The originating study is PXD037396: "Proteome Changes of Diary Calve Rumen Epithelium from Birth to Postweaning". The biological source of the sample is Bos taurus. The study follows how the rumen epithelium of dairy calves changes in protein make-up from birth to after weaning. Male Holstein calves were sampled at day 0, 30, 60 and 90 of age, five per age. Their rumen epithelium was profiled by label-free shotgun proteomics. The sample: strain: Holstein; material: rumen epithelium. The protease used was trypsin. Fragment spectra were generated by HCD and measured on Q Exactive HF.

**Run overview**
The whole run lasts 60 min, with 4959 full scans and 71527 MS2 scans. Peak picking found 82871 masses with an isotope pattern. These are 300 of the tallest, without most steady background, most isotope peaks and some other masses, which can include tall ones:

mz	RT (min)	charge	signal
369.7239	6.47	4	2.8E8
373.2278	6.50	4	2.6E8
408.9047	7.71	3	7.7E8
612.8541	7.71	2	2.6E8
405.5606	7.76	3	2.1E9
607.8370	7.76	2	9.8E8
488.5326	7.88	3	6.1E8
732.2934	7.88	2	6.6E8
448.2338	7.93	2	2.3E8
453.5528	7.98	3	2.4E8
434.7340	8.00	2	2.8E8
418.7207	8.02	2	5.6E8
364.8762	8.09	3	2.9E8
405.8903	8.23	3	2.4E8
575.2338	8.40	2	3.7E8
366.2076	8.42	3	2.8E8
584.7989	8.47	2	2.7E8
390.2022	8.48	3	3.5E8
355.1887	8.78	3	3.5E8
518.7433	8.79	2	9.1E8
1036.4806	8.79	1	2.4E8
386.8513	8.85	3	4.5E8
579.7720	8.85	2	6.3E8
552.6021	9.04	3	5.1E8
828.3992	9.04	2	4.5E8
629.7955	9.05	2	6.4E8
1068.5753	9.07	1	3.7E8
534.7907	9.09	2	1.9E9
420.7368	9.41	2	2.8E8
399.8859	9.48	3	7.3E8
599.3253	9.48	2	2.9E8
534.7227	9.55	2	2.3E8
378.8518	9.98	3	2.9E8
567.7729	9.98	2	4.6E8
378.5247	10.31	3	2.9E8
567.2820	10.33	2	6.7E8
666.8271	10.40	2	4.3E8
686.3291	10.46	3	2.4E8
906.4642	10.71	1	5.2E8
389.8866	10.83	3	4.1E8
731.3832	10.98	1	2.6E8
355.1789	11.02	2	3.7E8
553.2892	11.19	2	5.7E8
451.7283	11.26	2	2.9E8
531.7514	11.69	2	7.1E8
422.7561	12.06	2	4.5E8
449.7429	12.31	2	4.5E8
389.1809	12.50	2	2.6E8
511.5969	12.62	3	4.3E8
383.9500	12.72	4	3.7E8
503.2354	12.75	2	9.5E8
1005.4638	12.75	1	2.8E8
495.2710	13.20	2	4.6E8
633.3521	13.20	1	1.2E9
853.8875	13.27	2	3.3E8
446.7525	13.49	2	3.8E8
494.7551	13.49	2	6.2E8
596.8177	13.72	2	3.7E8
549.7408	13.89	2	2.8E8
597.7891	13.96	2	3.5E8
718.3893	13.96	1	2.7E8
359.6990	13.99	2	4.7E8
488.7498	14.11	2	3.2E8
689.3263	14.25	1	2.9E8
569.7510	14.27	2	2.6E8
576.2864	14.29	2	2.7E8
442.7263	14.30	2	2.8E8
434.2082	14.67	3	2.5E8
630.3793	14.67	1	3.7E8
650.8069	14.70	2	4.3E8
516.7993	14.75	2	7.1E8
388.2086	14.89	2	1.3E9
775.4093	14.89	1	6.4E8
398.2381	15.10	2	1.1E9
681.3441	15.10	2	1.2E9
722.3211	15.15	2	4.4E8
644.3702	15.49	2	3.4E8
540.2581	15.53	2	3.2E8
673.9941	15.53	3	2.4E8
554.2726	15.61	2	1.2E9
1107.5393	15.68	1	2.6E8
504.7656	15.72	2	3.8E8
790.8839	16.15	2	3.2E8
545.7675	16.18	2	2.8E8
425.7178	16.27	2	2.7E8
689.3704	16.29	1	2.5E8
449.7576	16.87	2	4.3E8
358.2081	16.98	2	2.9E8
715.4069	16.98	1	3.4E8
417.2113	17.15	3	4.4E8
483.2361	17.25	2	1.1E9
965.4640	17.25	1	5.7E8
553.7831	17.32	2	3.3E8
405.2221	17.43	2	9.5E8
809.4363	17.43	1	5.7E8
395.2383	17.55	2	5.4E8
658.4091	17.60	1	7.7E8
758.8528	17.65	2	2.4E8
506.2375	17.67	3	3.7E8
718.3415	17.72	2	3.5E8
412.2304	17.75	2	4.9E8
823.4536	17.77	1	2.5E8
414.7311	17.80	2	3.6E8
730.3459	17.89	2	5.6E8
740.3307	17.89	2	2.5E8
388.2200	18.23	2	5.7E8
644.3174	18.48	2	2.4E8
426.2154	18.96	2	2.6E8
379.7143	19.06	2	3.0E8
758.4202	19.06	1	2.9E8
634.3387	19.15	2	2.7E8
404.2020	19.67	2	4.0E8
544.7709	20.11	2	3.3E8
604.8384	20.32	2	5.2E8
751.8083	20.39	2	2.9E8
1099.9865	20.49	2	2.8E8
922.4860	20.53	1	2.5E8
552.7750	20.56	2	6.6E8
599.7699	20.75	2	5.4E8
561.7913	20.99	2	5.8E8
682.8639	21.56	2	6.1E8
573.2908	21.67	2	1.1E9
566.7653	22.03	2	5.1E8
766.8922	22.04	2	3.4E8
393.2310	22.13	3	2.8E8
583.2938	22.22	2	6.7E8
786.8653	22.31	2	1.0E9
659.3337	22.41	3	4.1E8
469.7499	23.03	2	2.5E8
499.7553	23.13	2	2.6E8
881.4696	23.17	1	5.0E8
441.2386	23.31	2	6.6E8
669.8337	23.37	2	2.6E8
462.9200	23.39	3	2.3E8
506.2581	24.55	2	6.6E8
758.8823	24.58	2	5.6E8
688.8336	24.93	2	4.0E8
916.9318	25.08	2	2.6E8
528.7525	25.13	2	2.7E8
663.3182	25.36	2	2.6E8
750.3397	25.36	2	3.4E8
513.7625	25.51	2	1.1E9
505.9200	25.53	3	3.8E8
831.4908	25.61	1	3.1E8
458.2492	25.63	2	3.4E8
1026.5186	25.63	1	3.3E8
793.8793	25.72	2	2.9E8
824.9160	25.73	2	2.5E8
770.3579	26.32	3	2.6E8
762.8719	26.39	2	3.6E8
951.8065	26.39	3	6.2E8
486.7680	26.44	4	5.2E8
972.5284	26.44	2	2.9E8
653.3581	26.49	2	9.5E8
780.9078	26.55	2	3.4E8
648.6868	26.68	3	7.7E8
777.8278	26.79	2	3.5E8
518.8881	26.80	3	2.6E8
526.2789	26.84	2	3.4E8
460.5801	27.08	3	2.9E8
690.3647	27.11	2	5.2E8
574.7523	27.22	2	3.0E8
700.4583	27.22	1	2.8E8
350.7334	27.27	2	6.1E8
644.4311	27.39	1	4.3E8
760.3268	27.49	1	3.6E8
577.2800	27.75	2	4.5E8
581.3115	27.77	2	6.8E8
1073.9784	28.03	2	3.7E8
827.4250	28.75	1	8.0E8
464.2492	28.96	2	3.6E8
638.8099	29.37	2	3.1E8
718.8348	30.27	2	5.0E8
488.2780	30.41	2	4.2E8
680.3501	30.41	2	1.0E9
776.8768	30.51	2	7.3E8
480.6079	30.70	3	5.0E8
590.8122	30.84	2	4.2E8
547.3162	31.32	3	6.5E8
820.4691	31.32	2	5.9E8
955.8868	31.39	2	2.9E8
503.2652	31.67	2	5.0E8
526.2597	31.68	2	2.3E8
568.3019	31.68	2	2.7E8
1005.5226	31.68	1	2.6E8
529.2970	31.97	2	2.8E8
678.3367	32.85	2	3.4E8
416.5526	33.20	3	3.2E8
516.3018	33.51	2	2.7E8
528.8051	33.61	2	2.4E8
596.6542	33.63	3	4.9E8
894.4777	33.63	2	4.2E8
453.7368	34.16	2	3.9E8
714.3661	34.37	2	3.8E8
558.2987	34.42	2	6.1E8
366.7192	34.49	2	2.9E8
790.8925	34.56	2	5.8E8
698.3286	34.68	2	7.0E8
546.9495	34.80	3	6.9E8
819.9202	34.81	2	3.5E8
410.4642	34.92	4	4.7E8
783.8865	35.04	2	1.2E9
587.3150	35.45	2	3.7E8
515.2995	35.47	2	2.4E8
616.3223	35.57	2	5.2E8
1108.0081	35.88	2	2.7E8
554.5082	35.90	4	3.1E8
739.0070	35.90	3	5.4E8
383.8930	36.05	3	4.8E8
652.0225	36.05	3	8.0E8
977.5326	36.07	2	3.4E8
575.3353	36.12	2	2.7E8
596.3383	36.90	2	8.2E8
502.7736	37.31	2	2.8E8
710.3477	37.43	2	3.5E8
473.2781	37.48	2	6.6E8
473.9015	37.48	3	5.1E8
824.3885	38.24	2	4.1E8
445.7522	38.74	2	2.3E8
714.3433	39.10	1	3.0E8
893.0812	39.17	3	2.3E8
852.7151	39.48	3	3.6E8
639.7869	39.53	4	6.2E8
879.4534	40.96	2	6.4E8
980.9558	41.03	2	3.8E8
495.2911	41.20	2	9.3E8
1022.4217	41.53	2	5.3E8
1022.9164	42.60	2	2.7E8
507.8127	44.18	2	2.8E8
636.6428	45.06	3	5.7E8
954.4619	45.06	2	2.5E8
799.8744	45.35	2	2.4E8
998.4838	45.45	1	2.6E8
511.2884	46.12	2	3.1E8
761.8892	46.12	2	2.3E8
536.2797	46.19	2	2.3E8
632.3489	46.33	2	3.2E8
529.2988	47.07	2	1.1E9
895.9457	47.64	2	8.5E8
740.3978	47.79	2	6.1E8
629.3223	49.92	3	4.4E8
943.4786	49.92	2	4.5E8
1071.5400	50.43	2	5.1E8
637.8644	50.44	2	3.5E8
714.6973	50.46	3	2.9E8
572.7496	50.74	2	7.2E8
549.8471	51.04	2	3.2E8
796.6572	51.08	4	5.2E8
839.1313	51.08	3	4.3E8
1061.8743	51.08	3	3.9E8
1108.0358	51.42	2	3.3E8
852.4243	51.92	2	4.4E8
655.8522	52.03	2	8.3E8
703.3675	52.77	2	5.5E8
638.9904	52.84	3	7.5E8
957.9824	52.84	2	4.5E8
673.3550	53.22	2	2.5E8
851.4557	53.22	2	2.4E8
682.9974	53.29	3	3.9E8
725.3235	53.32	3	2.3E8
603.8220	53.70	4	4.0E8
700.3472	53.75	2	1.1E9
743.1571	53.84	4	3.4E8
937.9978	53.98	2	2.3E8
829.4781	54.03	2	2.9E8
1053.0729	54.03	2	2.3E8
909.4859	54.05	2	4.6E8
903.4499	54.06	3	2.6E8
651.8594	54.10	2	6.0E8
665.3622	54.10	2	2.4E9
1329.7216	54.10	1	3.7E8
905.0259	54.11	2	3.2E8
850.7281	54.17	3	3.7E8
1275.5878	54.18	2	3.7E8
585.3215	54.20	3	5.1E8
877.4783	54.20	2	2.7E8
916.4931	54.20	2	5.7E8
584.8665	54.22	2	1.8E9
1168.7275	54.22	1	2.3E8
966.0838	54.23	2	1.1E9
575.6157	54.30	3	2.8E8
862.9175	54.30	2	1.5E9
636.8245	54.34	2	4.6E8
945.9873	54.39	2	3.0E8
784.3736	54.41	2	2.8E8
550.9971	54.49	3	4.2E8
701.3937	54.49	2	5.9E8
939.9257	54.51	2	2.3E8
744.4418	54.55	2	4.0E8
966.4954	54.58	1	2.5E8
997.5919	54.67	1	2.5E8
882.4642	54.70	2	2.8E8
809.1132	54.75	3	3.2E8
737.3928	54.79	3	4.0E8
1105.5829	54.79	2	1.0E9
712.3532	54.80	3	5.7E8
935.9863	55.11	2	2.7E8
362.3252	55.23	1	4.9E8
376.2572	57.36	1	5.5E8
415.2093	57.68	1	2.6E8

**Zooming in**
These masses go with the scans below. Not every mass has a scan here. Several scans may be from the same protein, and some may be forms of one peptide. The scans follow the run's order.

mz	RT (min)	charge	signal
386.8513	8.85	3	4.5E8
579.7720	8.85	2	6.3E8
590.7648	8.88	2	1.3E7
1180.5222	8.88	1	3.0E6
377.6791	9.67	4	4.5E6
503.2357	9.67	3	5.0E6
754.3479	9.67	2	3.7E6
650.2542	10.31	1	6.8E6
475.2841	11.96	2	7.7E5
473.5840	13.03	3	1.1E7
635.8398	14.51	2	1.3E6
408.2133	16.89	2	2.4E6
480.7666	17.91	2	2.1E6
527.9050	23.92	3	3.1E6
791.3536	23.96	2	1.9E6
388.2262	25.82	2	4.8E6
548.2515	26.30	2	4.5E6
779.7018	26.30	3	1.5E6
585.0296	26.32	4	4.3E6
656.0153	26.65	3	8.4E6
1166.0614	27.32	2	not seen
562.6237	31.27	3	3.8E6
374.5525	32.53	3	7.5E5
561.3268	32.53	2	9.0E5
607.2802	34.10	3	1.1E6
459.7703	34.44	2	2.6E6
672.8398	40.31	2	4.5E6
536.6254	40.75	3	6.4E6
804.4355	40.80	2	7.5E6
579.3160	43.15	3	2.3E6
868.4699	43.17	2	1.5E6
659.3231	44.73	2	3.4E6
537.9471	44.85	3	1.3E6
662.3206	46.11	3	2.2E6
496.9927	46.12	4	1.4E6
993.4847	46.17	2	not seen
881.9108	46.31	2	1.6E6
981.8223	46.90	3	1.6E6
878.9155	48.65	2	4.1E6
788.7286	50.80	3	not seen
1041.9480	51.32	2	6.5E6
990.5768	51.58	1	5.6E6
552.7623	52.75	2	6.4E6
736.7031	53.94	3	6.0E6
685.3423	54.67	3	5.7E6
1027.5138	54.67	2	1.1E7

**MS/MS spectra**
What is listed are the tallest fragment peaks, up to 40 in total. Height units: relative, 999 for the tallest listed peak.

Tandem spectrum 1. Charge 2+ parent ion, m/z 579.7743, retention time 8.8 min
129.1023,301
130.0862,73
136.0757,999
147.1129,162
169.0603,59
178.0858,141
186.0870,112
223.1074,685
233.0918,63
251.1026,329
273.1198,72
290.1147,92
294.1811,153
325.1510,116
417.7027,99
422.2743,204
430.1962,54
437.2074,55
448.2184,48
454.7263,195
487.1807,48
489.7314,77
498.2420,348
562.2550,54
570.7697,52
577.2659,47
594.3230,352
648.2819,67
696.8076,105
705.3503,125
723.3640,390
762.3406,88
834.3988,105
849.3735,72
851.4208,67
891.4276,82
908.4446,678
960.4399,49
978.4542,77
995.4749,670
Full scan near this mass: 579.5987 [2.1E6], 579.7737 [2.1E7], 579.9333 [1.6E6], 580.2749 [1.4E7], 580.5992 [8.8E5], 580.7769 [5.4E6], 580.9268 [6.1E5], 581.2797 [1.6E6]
Peptide: YSGQEGDKFK, probability 0.99
Assigned peaks:
ion	m/z
y1-18	129.1023
y1-17	130.0862
Imm-Y	136.0757
y1	147.1129
int(GQ)	186.0870
a2	223.1074
b2-18	233.0918
b2	251.1026
int(SGQ)	273.1198
b3-18	290.1147
y2	294.1811
y7-17(2+)	417.7027
y3	422.2743
int(GDKF)	448.2184
y8(2+)	454.7263
y9-17(2+)	489.7314
y9(2+)	498.2420
prec-18(2+)	570.7697
y5	594.3230
y6-18	705.3503
y6	723.3640
y7-17	834.3988
y7	851.4208
y8-17	891.4276
y8	908.4446
y9-17	978.4542
y9	995.4749

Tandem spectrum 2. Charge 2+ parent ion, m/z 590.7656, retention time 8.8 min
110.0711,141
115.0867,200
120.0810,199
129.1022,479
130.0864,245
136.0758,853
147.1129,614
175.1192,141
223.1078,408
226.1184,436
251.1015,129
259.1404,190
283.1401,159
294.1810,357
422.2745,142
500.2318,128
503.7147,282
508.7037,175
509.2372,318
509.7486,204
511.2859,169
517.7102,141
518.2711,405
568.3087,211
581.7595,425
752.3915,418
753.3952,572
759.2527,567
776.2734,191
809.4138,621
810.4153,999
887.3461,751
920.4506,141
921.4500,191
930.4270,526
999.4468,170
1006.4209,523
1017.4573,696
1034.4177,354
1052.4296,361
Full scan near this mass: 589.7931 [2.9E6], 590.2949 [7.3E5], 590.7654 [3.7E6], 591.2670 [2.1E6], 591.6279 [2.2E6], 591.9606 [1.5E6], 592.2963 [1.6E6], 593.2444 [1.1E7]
Relative to scan 1, the neutral mass is about 21.98 Da heavier. The peaks in common include that scan's b2, y1, y2 and y3. Moved by the same mass, divided by the ion's charge: that scan's y8 to 930.4270, y9 to 1017.4573, y9(2+) to 509.2372.
Peptide: YSGQEGDKFK, carrying a sodium ion in place of a proton (+21.982 Da) at an undetermined site, probability 0.90
Assigned peaks:
ion	m/z
Imm-F	120.0810
y1-18	129.1022
y1-17	130.0864
Imm-Y	136.0758
y1	147.1129
a2	223.1078
b2	251.1015
y2	294.1810
y3	422.2745
y9-18(2+)	500.2318
b9-18(2+)	508.7037
y9(2+)	509.2372
b9(2+)	517.7102
prec-18(2+)	581.7595
b7	759.2527
b8	887.3461
y8	930.4270
y9-18	999.4468
a9	1006.4209
y9	1017.4573
b9	1034.4177

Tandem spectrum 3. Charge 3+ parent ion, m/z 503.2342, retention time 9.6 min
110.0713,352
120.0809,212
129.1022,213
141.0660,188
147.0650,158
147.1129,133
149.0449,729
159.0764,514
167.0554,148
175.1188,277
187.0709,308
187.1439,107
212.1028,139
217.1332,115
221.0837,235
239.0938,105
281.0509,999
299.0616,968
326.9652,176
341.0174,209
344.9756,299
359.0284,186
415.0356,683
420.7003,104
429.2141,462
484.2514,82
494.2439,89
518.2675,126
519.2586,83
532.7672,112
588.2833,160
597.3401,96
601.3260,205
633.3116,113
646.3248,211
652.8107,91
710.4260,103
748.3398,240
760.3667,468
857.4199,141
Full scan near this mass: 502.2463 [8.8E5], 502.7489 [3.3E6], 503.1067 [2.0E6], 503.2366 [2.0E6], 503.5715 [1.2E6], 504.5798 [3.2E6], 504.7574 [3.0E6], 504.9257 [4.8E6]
Peptide: GEEQC[+57.0215]GHLIEAHK, probability 0.99
Assigned peaks:
ion	m/z
Imm-H	110.0713
y1-18	129.1022
y1	147.1129
a2	159.0764
b2	187.0709
y4	484.2514
y9(2+)	532.7672
y10-17(2+)	588.2833
y5	597.3401
y11-17(2+)	652.8107
y6	710.4260

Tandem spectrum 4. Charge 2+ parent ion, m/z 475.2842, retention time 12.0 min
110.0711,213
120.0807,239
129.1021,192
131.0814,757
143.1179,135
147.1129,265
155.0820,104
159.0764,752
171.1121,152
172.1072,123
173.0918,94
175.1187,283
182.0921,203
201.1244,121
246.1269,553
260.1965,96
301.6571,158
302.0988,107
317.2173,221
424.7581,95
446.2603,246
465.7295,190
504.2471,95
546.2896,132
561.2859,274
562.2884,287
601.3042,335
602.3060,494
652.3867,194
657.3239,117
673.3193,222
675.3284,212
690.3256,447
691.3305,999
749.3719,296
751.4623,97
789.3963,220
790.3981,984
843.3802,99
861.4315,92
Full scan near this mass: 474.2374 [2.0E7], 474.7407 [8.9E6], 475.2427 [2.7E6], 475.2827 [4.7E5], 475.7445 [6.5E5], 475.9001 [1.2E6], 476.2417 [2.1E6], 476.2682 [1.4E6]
Peptide: TPVQVIHR, probability 0.90
Assigned peaks:
ion	m/z
Imm-H	110.0711
a2	171.1121
y1	175.1187
y7(2+)	424.7581
y5	652.3867
y6	751.4623

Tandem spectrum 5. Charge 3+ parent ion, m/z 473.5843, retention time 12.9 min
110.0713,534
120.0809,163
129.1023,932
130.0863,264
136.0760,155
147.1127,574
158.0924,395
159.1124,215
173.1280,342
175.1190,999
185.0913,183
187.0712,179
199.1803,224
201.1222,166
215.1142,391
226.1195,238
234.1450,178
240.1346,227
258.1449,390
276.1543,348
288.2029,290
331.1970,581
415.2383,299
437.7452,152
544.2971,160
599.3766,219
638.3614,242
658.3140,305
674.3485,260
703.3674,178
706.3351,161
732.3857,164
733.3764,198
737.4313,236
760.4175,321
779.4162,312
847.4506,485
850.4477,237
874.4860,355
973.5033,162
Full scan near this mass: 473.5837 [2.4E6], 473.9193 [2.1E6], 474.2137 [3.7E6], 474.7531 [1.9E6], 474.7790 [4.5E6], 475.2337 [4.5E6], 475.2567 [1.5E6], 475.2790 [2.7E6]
Peptide: ASGTEVIQLFPEK, probability 0.65 / QKFFKYSVDEK, probability 0.05
Assigned peaks (first sequence):
ion	m/z
Imm-F	120.0809
y1-18	129.1023
y1-17	130.0863
y1	147.1127
y2-18	258.1449
y2	276.1543
y12(2+)	674.3485
y7	874.4860

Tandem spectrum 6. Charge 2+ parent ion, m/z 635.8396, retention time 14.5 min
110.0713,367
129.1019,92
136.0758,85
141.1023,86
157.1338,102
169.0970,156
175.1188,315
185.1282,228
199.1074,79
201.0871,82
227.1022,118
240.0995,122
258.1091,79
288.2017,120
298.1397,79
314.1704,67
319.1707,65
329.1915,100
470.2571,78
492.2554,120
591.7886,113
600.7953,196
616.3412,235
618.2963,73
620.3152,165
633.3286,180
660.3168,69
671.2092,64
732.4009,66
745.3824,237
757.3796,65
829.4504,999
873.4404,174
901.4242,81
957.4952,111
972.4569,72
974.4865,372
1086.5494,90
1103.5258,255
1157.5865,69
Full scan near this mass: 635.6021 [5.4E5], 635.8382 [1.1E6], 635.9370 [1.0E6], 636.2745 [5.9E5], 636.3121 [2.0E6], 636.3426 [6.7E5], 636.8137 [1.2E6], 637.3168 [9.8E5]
Peptide: IAEQPVSQVGSR, probability 0.99
Assigned peaks:
ion	m/z
a2	157.1338
y1	175.1188
b2	185.1282
b3	314.1704
y3	319.1707
y9-18(2+)	470.2571
y6	633.3286
y7	732.4009
y8	829.4504
y10	1086.5494
y11	1157.5865

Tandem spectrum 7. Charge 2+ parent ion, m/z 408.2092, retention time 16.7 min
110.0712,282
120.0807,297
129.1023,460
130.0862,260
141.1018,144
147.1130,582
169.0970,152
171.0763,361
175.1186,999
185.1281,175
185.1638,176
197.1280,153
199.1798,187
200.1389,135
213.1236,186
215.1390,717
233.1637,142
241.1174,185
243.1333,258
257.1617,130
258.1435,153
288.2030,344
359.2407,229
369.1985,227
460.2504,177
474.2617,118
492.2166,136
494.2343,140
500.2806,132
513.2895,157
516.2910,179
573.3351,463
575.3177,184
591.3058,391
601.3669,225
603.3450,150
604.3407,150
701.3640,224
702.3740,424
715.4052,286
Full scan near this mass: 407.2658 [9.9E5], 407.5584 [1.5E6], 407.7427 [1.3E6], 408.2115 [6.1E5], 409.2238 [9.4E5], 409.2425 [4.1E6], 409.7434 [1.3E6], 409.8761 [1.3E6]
Peptide: [+26.0157]-VDEEGLK, probability 0.30
Assigned peaks:
ion	m/z
y1-18	129.1023
y1-17	130.0862
y1	147.1130
a2	213.1236
b2	241.1174

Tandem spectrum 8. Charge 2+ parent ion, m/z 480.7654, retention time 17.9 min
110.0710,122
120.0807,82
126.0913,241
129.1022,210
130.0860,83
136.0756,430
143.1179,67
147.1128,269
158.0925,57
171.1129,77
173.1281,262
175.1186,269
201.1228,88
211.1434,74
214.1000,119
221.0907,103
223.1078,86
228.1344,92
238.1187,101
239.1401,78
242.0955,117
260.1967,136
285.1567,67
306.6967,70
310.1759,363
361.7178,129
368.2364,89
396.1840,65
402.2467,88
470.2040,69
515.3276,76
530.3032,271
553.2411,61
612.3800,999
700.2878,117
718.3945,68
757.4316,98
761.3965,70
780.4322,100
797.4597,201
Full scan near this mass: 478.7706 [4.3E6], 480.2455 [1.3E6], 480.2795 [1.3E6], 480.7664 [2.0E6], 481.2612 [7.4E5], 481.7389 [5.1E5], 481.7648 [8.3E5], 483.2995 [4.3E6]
Peptide: YGQPIQVR, probability 0.99
Assigned peaks:
ion	m/z
Imm-Y	136.0756
y1-17	158.0925
y1	175.1186
b2	221.0907
y5(2+)	306.6967
y3	402.2467
y4	515.3276
y5	612.3800
y7-17	780.4322
y7	797.4597

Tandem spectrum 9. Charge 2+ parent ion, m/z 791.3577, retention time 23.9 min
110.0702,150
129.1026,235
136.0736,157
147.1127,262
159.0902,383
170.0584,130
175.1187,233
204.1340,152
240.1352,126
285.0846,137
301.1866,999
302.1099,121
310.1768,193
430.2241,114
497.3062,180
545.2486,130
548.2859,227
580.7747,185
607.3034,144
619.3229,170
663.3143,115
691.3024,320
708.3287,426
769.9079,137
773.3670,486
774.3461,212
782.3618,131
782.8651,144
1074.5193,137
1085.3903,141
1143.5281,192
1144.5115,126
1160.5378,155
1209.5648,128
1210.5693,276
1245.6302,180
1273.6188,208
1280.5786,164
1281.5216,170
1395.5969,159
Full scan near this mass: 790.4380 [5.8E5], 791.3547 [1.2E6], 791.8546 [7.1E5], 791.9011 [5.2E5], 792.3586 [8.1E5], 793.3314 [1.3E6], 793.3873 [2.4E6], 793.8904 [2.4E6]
Peptide: WDEDEC[+57.0215]IHPVPGK, probability 0.99
Assigned peaks:
ion	m/z
Imm-H	110.0702
y1-18	129.1026
y1	147.1127
Imm-W	159.0902
y2	204.1340
y3	301.1866
b2	302.1099
y5	497.3062
prec-18(2+)	782.3618
prec-18(2+) M+1	782.8651
b8	1085.3903
y11	1280.5786
b10	1281.5216
y12	1395.5969

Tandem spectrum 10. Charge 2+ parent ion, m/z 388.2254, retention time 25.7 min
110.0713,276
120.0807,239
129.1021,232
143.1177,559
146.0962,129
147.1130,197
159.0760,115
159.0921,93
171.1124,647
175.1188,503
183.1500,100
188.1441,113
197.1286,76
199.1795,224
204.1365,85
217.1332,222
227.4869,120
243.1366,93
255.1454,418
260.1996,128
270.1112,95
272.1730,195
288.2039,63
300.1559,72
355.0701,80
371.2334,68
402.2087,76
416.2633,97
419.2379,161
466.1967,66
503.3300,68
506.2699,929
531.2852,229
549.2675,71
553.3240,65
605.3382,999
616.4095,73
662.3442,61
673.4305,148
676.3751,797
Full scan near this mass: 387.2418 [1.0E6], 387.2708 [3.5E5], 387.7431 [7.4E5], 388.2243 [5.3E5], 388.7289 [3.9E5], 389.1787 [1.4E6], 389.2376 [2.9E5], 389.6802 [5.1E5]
Peptide: VAVSFPR, probability 0.99
Assigned peaks:
ion	m/z
Imm-F	120.0807
a2	143.1177
b2	171.1124
y1	175.1188
y2-17	255.1454
y2	272.1730
y3-17	402.2087
y3	419.2379
y4	506.2699
y5	605.3382
y6	676.3751

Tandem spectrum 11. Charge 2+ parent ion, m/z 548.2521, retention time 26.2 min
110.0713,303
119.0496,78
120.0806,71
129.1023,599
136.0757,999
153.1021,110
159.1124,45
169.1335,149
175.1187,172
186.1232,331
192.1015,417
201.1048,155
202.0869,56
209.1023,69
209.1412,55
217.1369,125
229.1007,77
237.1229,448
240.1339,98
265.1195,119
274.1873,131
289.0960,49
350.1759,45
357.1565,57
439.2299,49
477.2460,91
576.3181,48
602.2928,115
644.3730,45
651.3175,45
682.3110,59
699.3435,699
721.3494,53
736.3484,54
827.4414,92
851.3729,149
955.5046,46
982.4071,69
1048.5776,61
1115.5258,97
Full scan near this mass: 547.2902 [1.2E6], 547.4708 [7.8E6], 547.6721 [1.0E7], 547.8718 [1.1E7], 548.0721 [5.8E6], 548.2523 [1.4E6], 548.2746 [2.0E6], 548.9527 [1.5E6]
Peptide: IMDC[+57.0215]VGC[+57.0215]LK, probability 0.90
Assigned peaks:
ion	m/z
y1-18	129.1023
a2	217.1369
y4	477.2460
y5	576.3181
y6	736.3484
y7	851.3729
y8	982.4071

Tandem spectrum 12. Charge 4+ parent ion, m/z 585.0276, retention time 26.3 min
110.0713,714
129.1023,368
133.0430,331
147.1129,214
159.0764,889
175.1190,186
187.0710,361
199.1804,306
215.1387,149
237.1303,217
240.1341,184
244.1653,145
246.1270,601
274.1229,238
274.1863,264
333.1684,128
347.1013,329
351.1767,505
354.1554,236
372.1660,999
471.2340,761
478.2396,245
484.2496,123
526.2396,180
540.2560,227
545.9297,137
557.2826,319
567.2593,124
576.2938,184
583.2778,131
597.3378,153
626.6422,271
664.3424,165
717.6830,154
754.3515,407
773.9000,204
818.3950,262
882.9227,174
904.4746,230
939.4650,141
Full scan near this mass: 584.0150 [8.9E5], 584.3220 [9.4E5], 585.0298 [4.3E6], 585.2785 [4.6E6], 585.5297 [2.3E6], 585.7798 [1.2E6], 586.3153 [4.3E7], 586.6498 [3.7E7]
Against scan 3, the neutral mass is about 829.40 Da heavier. Recurring here: that scan's y1, y4 and y5.
Peptide: DAC[+57.0215]IIEKGEEQC[+57.0215]GHLIEAHK, probability 0.90
Assigned peaks:
ion	m/z
Imm-H	110.0713
y1-18	129.1023
Imm-C(cam)	133.0430
y1	147.1129
a2	159.0764
b2	187.0710
b3	347.1013
y4	484.2496
y14(3+)	545.9297
y5	597.3378
y16(3+)	626.6422
y17(3+)	664.3424
y18(3+)	717.6830
y13(2+)	754.3515
y14(2+)	818.3950
y15(2+)	882.9227
y16(2+)	939.4650

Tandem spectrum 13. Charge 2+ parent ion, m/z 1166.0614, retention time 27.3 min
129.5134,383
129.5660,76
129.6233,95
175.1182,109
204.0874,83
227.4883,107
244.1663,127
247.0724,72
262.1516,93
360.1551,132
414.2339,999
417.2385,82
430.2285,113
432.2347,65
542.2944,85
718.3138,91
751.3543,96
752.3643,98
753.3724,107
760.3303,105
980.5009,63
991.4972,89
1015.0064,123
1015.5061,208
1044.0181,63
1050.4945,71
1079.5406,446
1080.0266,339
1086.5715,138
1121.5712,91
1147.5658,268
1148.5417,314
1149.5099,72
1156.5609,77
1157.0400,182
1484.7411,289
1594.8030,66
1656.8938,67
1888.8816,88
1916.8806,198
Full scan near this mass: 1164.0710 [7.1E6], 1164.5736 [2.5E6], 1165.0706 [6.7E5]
Peptide: DMIAEASQPATEPSKEDAALQK picked at isotope +1, probability 0.60
Assigned peaks:
ion	m/z
b2	247.0724
b3	360.1551
y10	1086.5715
prec-18(2+)	1156.5609
prec-17(2+)	1157.0400
y14	1484.7411
y15-18	1594.8030

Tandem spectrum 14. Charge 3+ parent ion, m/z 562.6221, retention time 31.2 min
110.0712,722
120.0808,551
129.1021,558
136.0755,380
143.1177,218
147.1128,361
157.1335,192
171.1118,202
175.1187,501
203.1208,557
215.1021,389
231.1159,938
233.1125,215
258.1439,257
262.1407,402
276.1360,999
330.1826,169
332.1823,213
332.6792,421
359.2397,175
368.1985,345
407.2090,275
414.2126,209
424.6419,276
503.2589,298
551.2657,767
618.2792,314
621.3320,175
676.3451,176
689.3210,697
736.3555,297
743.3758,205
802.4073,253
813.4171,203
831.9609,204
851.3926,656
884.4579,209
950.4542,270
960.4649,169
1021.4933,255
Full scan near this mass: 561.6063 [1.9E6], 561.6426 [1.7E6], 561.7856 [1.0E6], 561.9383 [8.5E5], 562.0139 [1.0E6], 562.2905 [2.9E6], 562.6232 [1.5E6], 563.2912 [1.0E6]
Peptide: GQRASLEAAIADAEQR, probability 0.90
Assigned peaks:
ion	m/z
y1	175.1187
b8(2+)	407.2090
y3-18	414.2126
y4	503.2589
y5	618.2792
y6	689.3210
y7	802.4073
b8	813.4171
b9	884.4579

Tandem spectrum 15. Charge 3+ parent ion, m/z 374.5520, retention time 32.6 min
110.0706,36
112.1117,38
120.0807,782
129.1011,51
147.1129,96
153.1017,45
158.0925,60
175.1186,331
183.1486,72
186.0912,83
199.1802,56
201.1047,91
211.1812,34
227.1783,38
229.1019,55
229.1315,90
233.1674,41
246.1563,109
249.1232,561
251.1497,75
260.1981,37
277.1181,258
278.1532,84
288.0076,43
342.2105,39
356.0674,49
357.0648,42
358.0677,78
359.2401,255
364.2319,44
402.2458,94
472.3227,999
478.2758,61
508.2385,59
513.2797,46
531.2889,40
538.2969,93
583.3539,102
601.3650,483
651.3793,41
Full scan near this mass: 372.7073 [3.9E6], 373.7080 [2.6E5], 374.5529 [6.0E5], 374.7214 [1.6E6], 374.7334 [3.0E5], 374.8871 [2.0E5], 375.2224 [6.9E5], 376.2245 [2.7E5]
Peptide: LHINIENLR, probability 0.90
Assigned peaks:
ion	m/z
Imm-H	110.0706
y1-17	158.0925
y1	175.1186
b2	251.1497
b3	364.2319
y3	402.2458
b4	478.2758
y4-18	513.2797
y4	531.2889

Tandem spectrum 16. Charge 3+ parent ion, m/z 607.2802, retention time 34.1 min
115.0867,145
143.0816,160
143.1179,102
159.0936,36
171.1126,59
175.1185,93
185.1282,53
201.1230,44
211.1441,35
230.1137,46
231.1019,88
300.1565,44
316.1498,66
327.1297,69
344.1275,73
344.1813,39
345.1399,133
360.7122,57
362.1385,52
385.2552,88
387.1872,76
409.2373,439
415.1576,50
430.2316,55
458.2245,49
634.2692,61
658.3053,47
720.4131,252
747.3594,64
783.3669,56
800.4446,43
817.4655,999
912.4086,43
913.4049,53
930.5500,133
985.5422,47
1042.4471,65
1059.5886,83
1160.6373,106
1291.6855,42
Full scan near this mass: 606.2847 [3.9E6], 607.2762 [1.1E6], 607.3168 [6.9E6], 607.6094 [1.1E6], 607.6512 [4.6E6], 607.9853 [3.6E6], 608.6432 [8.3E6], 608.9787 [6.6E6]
Peptide: RPC[+57.0215]PFWNDINQC[+57.0215]GR, probability 0.90
Assigned peaks:
ion	m/z
Imm-W	159.0936
y1	175.1185
y5	634.2692
b5	658.3053
y6	747.3594
Apparently also in the isolation window: AASDIAMTELPPTHPIR, charge 3, m/z 607.31; its peaks: b2 143.0816, b3 230.1137, b4 345.1399, y3 385.2552, b5 458.2245, y6 720.4131, y7 817.4655, y8 930.5500, y9 1059.5886, y10 1160.6373, y11 1291.6855

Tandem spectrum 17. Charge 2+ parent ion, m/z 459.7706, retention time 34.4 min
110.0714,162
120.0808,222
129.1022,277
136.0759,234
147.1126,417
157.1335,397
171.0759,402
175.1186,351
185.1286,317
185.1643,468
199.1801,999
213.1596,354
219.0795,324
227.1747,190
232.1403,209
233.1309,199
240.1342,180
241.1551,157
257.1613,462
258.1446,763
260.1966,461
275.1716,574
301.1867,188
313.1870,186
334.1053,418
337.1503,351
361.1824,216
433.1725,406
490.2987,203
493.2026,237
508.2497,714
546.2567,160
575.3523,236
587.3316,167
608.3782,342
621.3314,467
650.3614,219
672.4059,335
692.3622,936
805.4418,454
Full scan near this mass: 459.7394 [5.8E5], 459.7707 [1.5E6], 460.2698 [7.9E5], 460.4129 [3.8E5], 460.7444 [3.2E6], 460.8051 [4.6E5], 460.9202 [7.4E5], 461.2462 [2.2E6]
Peptide: ILSDMVLK, probability 0.99
Assigned peaks:
ion	m/z
y1-18	129.1022
y1	147.1126
a2	199.1801
b2	227.1747
y2	260.1966
int(SDM)	334.1053
int(SDMV)	433.1725
y4	490.2987
y6	692.3622
y7	805.4418

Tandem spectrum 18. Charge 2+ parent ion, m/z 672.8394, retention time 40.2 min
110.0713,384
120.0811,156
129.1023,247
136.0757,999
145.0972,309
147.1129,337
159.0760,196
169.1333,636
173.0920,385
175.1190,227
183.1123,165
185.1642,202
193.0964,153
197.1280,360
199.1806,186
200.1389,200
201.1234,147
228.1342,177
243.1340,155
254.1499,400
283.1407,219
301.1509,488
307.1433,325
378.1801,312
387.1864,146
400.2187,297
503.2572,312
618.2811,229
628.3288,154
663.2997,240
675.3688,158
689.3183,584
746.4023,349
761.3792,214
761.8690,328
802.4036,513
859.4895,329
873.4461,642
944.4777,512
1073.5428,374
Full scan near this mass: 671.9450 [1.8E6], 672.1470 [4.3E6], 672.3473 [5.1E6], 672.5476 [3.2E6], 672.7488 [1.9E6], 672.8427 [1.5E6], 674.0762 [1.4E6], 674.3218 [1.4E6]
Relative to scan 14, this peptide measures about 341.18 Da lighter. Recurring here: that scan's y1, y4, y5, y6 and y7.
Peptide: ASLEAAIADAEQR, probability 0.99
Assigned peaks:
ion	m/z
b2	159.0760
y1	175.1190
b3-18	254.1499
y4	503.2572
y5	618.2811
y6	689.3183
y7	802.4036
y8	873.4461
y9	944.4777
Apparently also in the isolation window: ASIDVIAATENIK, charge 2, m/z 672.87; its peaks: y1 147.1129, b4 387.1864, y6 675.3688, y7 746.4023, y8 859.4895

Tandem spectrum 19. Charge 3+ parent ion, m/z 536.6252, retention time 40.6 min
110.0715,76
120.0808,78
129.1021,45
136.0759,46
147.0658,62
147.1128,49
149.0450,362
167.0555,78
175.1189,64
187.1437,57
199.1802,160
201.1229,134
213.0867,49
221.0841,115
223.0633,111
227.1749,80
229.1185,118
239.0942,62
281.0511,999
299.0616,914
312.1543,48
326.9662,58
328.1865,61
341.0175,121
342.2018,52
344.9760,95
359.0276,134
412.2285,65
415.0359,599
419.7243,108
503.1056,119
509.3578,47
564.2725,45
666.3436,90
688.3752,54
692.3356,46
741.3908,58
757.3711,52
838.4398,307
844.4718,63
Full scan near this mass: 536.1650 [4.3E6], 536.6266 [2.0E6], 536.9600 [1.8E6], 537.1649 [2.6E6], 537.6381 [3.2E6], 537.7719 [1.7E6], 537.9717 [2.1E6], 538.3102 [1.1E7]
Peptide: ETVLDIVPTDIHQK, probability 0.90
Assigned peaks:
ion	m/z
Imm-H	110.0715
y1-18	129.1021
y1	147.1128
b2-18	213.0867
b3-18	312.1543
y3	412.2285
y7(2+)	419.7243
y6	741.3908
y7	838.4398

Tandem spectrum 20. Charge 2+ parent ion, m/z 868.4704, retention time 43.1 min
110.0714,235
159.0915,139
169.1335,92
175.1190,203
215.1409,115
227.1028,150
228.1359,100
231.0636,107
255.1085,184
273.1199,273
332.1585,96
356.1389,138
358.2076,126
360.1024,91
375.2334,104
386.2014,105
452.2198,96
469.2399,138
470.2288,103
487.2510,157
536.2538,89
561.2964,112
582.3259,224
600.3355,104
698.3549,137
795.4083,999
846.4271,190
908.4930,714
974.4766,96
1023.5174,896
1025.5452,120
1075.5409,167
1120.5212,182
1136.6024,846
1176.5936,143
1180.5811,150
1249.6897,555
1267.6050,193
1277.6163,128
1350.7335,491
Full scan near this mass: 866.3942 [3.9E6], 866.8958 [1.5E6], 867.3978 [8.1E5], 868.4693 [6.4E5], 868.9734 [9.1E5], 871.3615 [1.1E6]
Peptide: GTNLTLIDLPGHESLR, probability 0.98
Assigned peaks:
ion	m/z
Imm-H	110.0714
y1	175.1190
int(NL)	228.1359
b3-18	255.1085
b3	273.1199
y3-17	358.2076
y3	375.2334
b4	386.2014
b5-18	469.2399
b5-17	470.2288
b5	487.2510
b6-18	582.3259
b6	600.3355
y6	698.3549
y7	795.4083
y8	908.4930
y9	1023.5174
y10	1136.6024
y11	1249.6897
y12	1350.7335

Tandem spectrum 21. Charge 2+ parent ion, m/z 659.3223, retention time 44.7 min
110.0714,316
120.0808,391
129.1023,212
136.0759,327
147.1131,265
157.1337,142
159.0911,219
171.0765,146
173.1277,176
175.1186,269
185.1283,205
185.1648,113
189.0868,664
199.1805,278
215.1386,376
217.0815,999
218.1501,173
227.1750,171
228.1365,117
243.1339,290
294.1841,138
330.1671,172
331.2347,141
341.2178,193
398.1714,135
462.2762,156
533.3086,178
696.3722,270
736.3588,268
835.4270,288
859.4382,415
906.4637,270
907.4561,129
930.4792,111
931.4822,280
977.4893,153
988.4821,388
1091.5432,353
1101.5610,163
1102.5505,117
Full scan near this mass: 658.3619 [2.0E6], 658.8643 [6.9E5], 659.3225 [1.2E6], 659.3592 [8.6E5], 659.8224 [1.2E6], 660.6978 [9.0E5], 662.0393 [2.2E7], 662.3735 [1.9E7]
Peptide: SEIEYYAMLAK, probability 0.99
Assigned peaks:
ion	m/z
y1-18	129.1023
Imm-Y	136.0759
y1	147.1131
int(LA-28)	157.1337
int(LA)	185.1283
a2	189.0868
int(EI-28)	215.1386
b2	217.0815
y2	218.1501
int(EI)	243.1339
b3	330.1671
y3	331.2347
int(YYA)	398.1714
y4	462.2762
y5	533.3086
y6	696.3722
y7	859.4382
y8	988.4821
y9	1101.5610

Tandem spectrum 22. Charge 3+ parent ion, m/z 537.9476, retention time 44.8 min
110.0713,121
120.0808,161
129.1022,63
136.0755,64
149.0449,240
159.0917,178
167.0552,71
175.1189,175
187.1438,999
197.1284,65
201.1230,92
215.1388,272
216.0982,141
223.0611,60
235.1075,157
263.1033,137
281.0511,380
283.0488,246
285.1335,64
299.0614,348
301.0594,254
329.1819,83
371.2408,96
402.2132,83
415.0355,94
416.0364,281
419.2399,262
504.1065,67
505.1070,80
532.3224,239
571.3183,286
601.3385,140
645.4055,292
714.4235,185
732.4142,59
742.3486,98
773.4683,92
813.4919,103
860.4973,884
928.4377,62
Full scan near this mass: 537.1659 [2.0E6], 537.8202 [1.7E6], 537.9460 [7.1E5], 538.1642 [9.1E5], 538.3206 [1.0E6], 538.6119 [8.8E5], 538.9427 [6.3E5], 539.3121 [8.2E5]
Peptide: FHLASADWIAEPVR, probability 0.90
Assigned peaks:
ion	m/z
Imm-H	110.0713
Imm-F	120.0808
Imm-W	159.0917
y1	175.1189
b2	285.1335
y3	371.2408
y5	571.3183
b7	742.3486
b8	928.4377

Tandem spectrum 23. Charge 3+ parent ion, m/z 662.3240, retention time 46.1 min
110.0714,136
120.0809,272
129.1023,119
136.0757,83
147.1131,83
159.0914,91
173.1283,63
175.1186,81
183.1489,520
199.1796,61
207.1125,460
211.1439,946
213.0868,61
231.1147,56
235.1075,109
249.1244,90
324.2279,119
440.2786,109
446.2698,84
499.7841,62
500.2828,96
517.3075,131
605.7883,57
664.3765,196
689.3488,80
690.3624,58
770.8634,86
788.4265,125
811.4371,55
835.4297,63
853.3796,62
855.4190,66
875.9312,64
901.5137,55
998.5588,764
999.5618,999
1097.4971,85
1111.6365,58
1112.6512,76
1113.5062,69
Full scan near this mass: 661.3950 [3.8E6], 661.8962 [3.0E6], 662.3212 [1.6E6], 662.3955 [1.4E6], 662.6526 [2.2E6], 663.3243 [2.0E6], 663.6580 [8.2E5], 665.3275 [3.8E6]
Peptide: SFPLHFDENSFFAGNKK, probability 0.90
Assigned peaks:
ion	m/z
Imm-H	110.0714
Imm-F	120.0809
y1-18	129.1023
y1	147.1131
a2	207.1125
b2	235.1075
y4	446.2698
y5-17	500.2828
y5	517.3075
y6	664.3765
y13(2+)	770.8634
y7	811.4371
y15(2+)	875.9312

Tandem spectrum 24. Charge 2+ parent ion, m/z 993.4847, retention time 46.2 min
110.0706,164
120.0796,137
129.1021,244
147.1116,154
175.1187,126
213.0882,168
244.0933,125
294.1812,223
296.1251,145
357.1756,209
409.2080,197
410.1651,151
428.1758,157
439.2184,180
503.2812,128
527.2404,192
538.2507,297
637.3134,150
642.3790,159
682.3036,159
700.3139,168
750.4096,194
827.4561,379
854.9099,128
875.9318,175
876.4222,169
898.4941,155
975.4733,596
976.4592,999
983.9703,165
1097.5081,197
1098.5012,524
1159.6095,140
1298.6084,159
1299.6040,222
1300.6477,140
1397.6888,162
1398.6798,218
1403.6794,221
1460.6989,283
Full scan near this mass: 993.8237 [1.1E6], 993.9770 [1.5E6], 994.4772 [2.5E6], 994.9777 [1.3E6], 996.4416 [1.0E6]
Peptide: SFPLHFDENSFFAGNKK picked at isotope +1, probability 0.60
Assigned peaks:
ion	m/z
Imm-H	110.0706
Imm-F	120.0796
y1-18	129.1021
y1	147.1116
y15(2+)	875.9318
y8	898.4941
prec-18(2+)	983.9703
y12	1403.6794

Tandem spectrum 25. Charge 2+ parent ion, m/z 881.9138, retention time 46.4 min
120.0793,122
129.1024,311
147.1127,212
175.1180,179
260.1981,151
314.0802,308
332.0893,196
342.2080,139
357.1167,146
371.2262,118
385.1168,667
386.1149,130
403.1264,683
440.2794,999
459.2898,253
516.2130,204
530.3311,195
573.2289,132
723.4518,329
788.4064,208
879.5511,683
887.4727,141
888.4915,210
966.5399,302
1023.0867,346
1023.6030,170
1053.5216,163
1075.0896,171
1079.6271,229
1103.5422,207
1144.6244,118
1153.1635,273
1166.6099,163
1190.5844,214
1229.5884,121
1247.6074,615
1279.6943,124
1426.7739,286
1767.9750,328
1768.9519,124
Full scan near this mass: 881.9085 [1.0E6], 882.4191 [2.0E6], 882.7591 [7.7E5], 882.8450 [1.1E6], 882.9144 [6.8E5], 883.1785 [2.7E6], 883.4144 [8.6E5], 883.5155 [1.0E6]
Peptide: C[+39.9949]TSALGSSEVEEAAQLK, probability 0.70
Assigned peaks:
ion	m/z
y1-18	129.1024
y1	147.1127
y2	260.1981
b3-18	314.0802
b3	332.0893
y3-17	371.2262
b4-18	385.1168
b4	403.1264
y4	459.2898
b5	516.2130
y5	530.3311
b6	573.2289
y7	788.4064
y8	887.4727
y10	1103.5422
y11	1190.5844
y12-18	1229.5884
y12	1247.6074

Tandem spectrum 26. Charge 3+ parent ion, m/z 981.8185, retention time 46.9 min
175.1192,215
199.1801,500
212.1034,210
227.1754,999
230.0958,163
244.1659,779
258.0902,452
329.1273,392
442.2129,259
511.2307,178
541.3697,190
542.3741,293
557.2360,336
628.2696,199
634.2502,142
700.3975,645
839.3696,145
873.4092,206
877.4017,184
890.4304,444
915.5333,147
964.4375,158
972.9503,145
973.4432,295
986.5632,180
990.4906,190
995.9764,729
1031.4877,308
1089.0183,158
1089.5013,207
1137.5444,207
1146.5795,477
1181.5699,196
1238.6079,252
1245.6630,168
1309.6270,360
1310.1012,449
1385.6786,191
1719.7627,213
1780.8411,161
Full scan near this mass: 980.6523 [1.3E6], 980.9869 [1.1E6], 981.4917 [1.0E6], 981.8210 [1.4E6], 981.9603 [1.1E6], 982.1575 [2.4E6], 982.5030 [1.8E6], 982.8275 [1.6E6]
Peptide: LLVPC[+57.0215]ALDAPNPNC[+57.0215]YVC[+57.0215]ASKPEVTVR, probability 0.90
Assigned peaks:
ion	m/z
y1	175.1192
a2	199.1801
int(PN)	212.1034
b2	227.1754
int(PC[+57.0215]-28)	230.0958
int(PC[+57.0215])	258.0902
int(PC[+57.0215]A)	329.1273
int(PC[+57.0215]AL)	442.2129
int(PC[+57.0215]ALD)	557.2360
y6	700.3975
y23(3+)	873.4092
y15(2+)	890.4304
y8	915.5333
y9	986.5632
y17(2+)	995.9764
y18(2+)	1031.4877
y19(2+)	1089.0183
y10	1146.5795
y11	1245.6630
y23(2+)	1309.6270
b16-17	1780.8411

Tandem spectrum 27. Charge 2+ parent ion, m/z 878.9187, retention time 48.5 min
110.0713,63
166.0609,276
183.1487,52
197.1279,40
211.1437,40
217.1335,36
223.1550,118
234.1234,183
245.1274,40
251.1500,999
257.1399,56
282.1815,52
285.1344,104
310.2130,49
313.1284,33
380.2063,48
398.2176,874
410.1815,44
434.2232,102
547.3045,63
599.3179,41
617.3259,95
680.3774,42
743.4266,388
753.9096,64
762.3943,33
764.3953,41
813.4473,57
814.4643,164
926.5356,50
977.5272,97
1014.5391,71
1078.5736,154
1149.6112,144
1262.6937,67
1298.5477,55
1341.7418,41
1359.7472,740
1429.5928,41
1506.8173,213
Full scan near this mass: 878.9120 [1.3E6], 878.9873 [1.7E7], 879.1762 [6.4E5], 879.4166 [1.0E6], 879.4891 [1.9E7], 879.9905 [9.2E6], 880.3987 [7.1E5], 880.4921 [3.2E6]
Peptide: ITIMC[+57.0215]NDFFQGSPAR, probability 0.60
Assigned peaks:
ion	m/z
b2-18	197.1279
b3-18	310.2130
y7	762.3943
y11	1298.5477
y12	1429.5928

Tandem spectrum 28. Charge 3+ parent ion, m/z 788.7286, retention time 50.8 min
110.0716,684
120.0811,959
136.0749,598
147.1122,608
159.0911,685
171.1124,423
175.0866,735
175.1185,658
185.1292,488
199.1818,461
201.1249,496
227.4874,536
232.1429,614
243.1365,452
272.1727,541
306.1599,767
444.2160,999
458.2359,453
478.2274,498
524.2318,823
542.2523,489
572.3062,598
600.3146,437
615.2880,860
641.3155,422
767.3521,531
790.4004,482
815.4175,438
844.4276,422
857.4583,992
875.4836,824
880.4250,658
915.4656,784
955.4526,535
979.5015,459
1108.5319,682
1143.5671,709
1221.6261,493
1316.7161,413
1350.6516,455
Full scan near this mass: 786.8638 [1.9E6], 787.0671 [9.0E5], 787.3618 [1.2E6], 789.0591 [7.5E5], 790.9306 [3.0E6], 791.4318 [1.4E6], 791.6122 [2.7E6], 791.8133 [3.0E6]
Peptide: RDVQTPFAVELEVLDNHEPR, probability 0.90
Assigned peaks:
ion	m/z
Imm-H	110.0716
Imm-F	120.0811
y1	175.1185
y2	272.1727
b8(2+)	458.2359
b5	600.3146
y6	767.3521
b7	844.4276
y7	880.4250
b8	915.4656
y8	979.5015
y9	1108.5319
b10	1143.5671
y10	1221.6261
y11	1350.6516

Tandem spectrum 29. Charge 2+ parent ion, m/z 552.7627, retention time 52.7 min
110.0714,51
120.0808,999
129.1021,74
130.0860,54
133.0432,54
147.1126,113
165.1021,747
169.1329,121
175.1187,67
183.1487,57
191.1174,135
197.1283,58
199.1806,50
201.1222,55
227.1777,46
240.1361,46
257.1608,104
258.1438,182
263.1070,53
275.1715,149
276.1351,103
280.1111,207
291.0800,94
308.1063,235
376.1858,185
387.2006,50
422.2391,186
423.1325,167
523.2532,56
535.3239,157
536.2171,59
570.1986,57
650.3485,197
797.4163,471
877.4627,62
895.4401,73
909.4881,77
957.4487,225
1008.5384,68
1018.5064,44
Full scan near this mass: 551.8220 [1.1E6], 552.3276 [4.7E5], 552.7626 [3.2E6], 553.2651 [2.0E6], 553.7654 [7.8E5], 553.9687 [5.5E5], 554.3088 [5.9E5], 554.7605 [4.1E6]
Peptide: FC[+57.0215]FDLFQK, probability 0.99
Assigned peaks:
ion	m/z
Imm-F	120.0808
y1-18	129.1021
y1-17	130.0860
Imm-C(cam)	133.0432
y1	147.1126
y2-18	257.1608
y2-17	258.1438
y2	275.1715
int(FQ)	276.1351
a2	280.1111
b2	308.1063
int(FDL)	376.1858
y3	422.2391
int(C[+57.0215]FD)	423.1325
int(FDLF)	523.2532
y4	535.3239
int(C[+57.0215]FDL)	536.2171
b4	570.1986
y5	650.3485
y6	797.4163
y7	957.4487

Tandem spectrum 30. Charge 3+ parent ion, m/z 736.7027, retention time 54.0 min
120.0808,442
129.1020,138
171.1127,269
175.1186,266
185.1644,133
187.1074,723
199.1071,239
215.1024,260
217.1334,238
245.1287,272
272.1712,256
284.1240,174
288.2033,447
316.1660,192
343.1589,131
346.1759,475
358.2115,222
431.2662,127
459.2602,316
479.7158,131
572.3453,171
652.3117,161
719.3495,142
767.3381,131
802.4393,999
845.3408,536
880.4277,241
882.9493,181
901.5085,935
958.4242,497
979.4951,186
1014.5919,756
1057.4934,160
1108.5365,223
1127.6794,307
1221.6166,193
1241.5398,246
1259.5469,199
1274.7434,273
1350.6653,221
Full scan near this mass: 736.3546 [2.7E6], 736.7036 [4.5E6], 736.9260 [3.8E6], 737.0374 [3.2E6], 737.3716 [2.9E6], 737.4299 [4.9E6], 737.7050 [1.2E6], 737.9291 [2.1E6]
Relative to scan 28, the neutral mass is about 156.08 Da lighter. Shared peaks include that scan's y1, y2, y6, y7, y8, y9, y10 and y11.
Peptide: DVQTPFAVELEVLDNHEPR, probability 0.99
Assigned peaks:
ion	m/z
Imm-F	120.0808
y1	175.1186
a2	187.1074
b2	215.1024
y2	272.1712
int(PFA)	316.1660
b3	343.1589
y5	652.3117
y6	767.3381
y7	880.4277
y15(2+)	882.9493
y8	979.4951
y9	1108.5365
y10	1221.6166
y11	1350.6653
Apparently also in the isolation window: TPFLLVGTQIDLR, charge 2, m/z 736.93; its peaks: b2 199.1071, y2 288.2033, b3 346.1759, b4 459.2602, b5 572.3453, y7 802.4393, y8 901.5085, y9 1014.5919, y10 1127.6794, y11 1274.7434

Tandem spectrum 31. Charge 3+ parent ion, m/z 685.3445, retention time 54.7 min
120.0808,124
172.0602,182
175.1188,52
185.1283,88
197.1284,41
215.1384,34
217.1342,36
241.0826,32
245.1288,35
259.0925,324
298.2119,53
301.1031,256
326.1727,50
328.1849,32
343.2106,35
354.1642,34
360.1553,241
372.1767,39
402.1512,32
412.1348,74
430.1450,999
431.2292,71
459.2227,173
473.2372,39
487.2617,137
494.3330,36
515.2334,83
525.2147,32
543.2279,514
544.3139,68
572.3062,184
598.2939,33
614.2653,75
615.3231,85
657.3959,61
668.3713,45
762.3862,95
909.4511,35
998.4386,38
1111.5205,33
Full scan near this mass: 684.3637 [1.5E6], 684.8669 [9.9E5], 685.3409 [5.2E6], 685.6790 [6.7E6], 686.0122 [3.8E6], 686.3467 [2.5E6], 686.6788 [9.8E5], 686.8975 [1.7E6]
Peptide: LALITIMC[+57.0215]NDFFQGSPAR, probability 0.90
Assigned peaks:
ion	m/z
Imm-F	120.0808
y1	175.1188
b2	185.1283
b3	298.2119
y3	343.2106
y5	487.2617
b5-18	494.3330
y6-17	598.2939
y6	615.3231
y7	762.3862
y8	909.4511

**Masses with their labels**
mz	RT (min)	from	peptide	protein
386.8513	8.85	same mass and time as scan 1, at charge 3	YSGQEGDKFK	S100A2
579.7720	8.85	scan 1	YSGQEGDKFK	S100A2
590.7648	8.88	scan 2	YSGQEGDKFK, carrying a sodium ion in place of a proton (+21.982 Da) at an undetermined site	S100A2
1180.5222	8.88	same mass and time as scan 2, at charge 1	YSGQEGDKFK plus a sodium ion in place of a proton (+21.982 Da), site not determined	S100A2
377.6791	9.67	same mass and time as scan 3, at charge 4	GEEQC[+57.0215]GHLIEAHK	COX17
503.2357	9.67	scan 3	GEEQC[+57.0215]GHLIEAHK	COX17
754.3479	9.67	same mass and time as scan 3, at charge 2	GEEQC[+57.0215]GHLIEAHK	COX17
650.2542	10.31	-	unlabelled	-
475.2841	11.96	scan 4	TPVQVIHR	PAAF1
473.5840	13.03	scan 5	ASGTEVIQLFPEK (uncertain)	AIFM1, if the peptide is right
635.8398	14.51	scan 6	IAEQPVSQVGSR	NDUFS6
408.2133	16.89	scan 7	[+26.0157]-VDEEGLK (only a guess)	S100A2, if the peptide is right
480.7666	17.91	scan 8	YGQPIQVR	HSPA4L
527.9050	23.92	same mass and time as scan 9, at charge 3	WDEDEC[+57.0215]IHPVPGK	FBN2
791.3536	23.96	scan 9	WDEDEC[+57.0215]IHPVPGK	FBN2
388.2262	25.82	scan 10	VAVSFPR	SERPINB12
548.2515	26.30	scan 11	IMDC[+57.0215]VGC[+57.0215]LK	ERO1A
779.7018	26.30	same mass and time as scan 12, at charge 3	DAC[+57.0215]IIEKGEEQC[+57.0215]GHLIEAHK	COX17
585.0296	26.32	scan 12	DAC[+57.0215]IIEKGEEQC[+57.0215]GHLIEAHK	COX17
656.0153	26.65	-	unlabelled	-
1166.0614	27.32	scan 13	DMIAEASQPATEPSKEDAALQK picked at isotope +1 (uncertain)	MRPL58, if the peptide is right
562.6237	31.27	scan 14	GQRASLEAAIADAEQR	KRT8 (or a close relative)
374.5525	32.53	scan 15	LHINIENLR	SLMAP
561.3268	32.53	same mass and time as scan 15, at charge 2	LHINIENLR	SLMAP
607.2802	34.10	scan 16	RPC[+57.0215]PFWNDINQC[+57.0215]GR	ERO1A
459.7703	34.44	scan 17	ILSDMVLK	TFRC
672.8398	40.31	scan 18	ASLEAAIADAEQR	KRT8 (or a close relative)
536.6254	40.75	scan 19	ETVLDIVPTDIHQK	FBP1
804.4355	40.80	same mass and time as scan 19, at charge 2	ETVLDIVPTDIHQK	FBP1
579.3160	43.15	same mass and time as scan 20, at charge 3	GTNLTLIDLPGHESLR	Signal recognition particle receptor subunit beta (A0AAA9TYX6)
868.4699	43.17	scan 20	GTNLTLIDLPGHESLR	Signal recognition particle receptor subunit beta (A0AAA9TYX6)
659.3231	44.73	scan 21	SEIEYYAMLAK	RPL30
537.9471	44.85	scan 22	FHLASADWIAEPVR	MRPL58
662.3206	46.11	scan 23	SFPLHFDENSFFAGNKK	ERO1A
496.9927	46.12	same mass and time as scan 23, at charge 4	SFPLHFDENSFFAGNKK	ERO1A
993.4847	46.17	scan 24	SFPLHFDENSFFAGNKK picked at isotope +1 (uncertain)	ERO1A, if the peptide is right
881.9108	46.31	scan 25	C[+39.9949]TSALGSSEVEEAAQLK (uncertain)	RRBP1, if the peptide is right
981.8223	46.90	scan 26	LLVPC[+57.0215]ALDAPNPNC[+57.0215]YVC[+57.0215]ASKPEVTVR	UBA2
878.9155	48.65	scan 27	ITIMC[+57.0215]NDFFQGSPAR (uncertain)	S100A2, if the peptide is right
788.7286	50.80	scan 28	RDVQTPFAVELEVLDNHEPR	ACOT2
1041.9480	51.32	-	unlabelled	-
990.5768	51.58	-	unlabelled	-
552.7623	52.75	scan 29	FC[+57.0215]FDLFQK	SERPINB12
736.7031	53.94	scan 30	DVQTPFAVELEVLDNHEPR	ACOT2
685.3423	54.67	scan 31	LALITIMC[+57.0215]NDFFQGSPAR	S100A2
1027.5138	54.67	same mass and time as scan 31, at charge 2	LALITIMC[+57.0215]NDFFQGSPAR	S100A2

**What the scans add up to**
- Scans 1, 2 and 31: 2 peptides of Protein S100-A2 (S100A2, P10462). These scans cover residues 19-28 and 79-96 of its 97 residues. Scans 7 and 27 may belong here too.
- Scans 3 and 12: 2 peptides of Cytochrome c oxidase copper chaperone COX17 (COX17, A0ABI0P376). These scans cover residues 59-78 of its 88 residues.
- Scans 10 and 29: 2 peptides of Serpin family B member 12 (SERPINB12, E1BDF5). These scans cover residues 11-18 and 315-321 of its 425 residues.
- Scans 11, 16 and 23: 3 peptides of ERO1-like protein alpha (ERO1A, A5PJN2). These scans cover residues 83-96, 353-369 and 388-396 of its 468 residues. Scan 24 may belong here too.
- Scans 14 and 18: 2 peptides of Keratin, type II cytoskeletal 8 (KRT8, P05786). These scans cover residues 333-348 of its 478 residues.
- Scans 28 and 30: 2 peptides of ACOT2 protein (ACOT2, A6QQA9). These scans cover residues 139-158 of its 464 residues.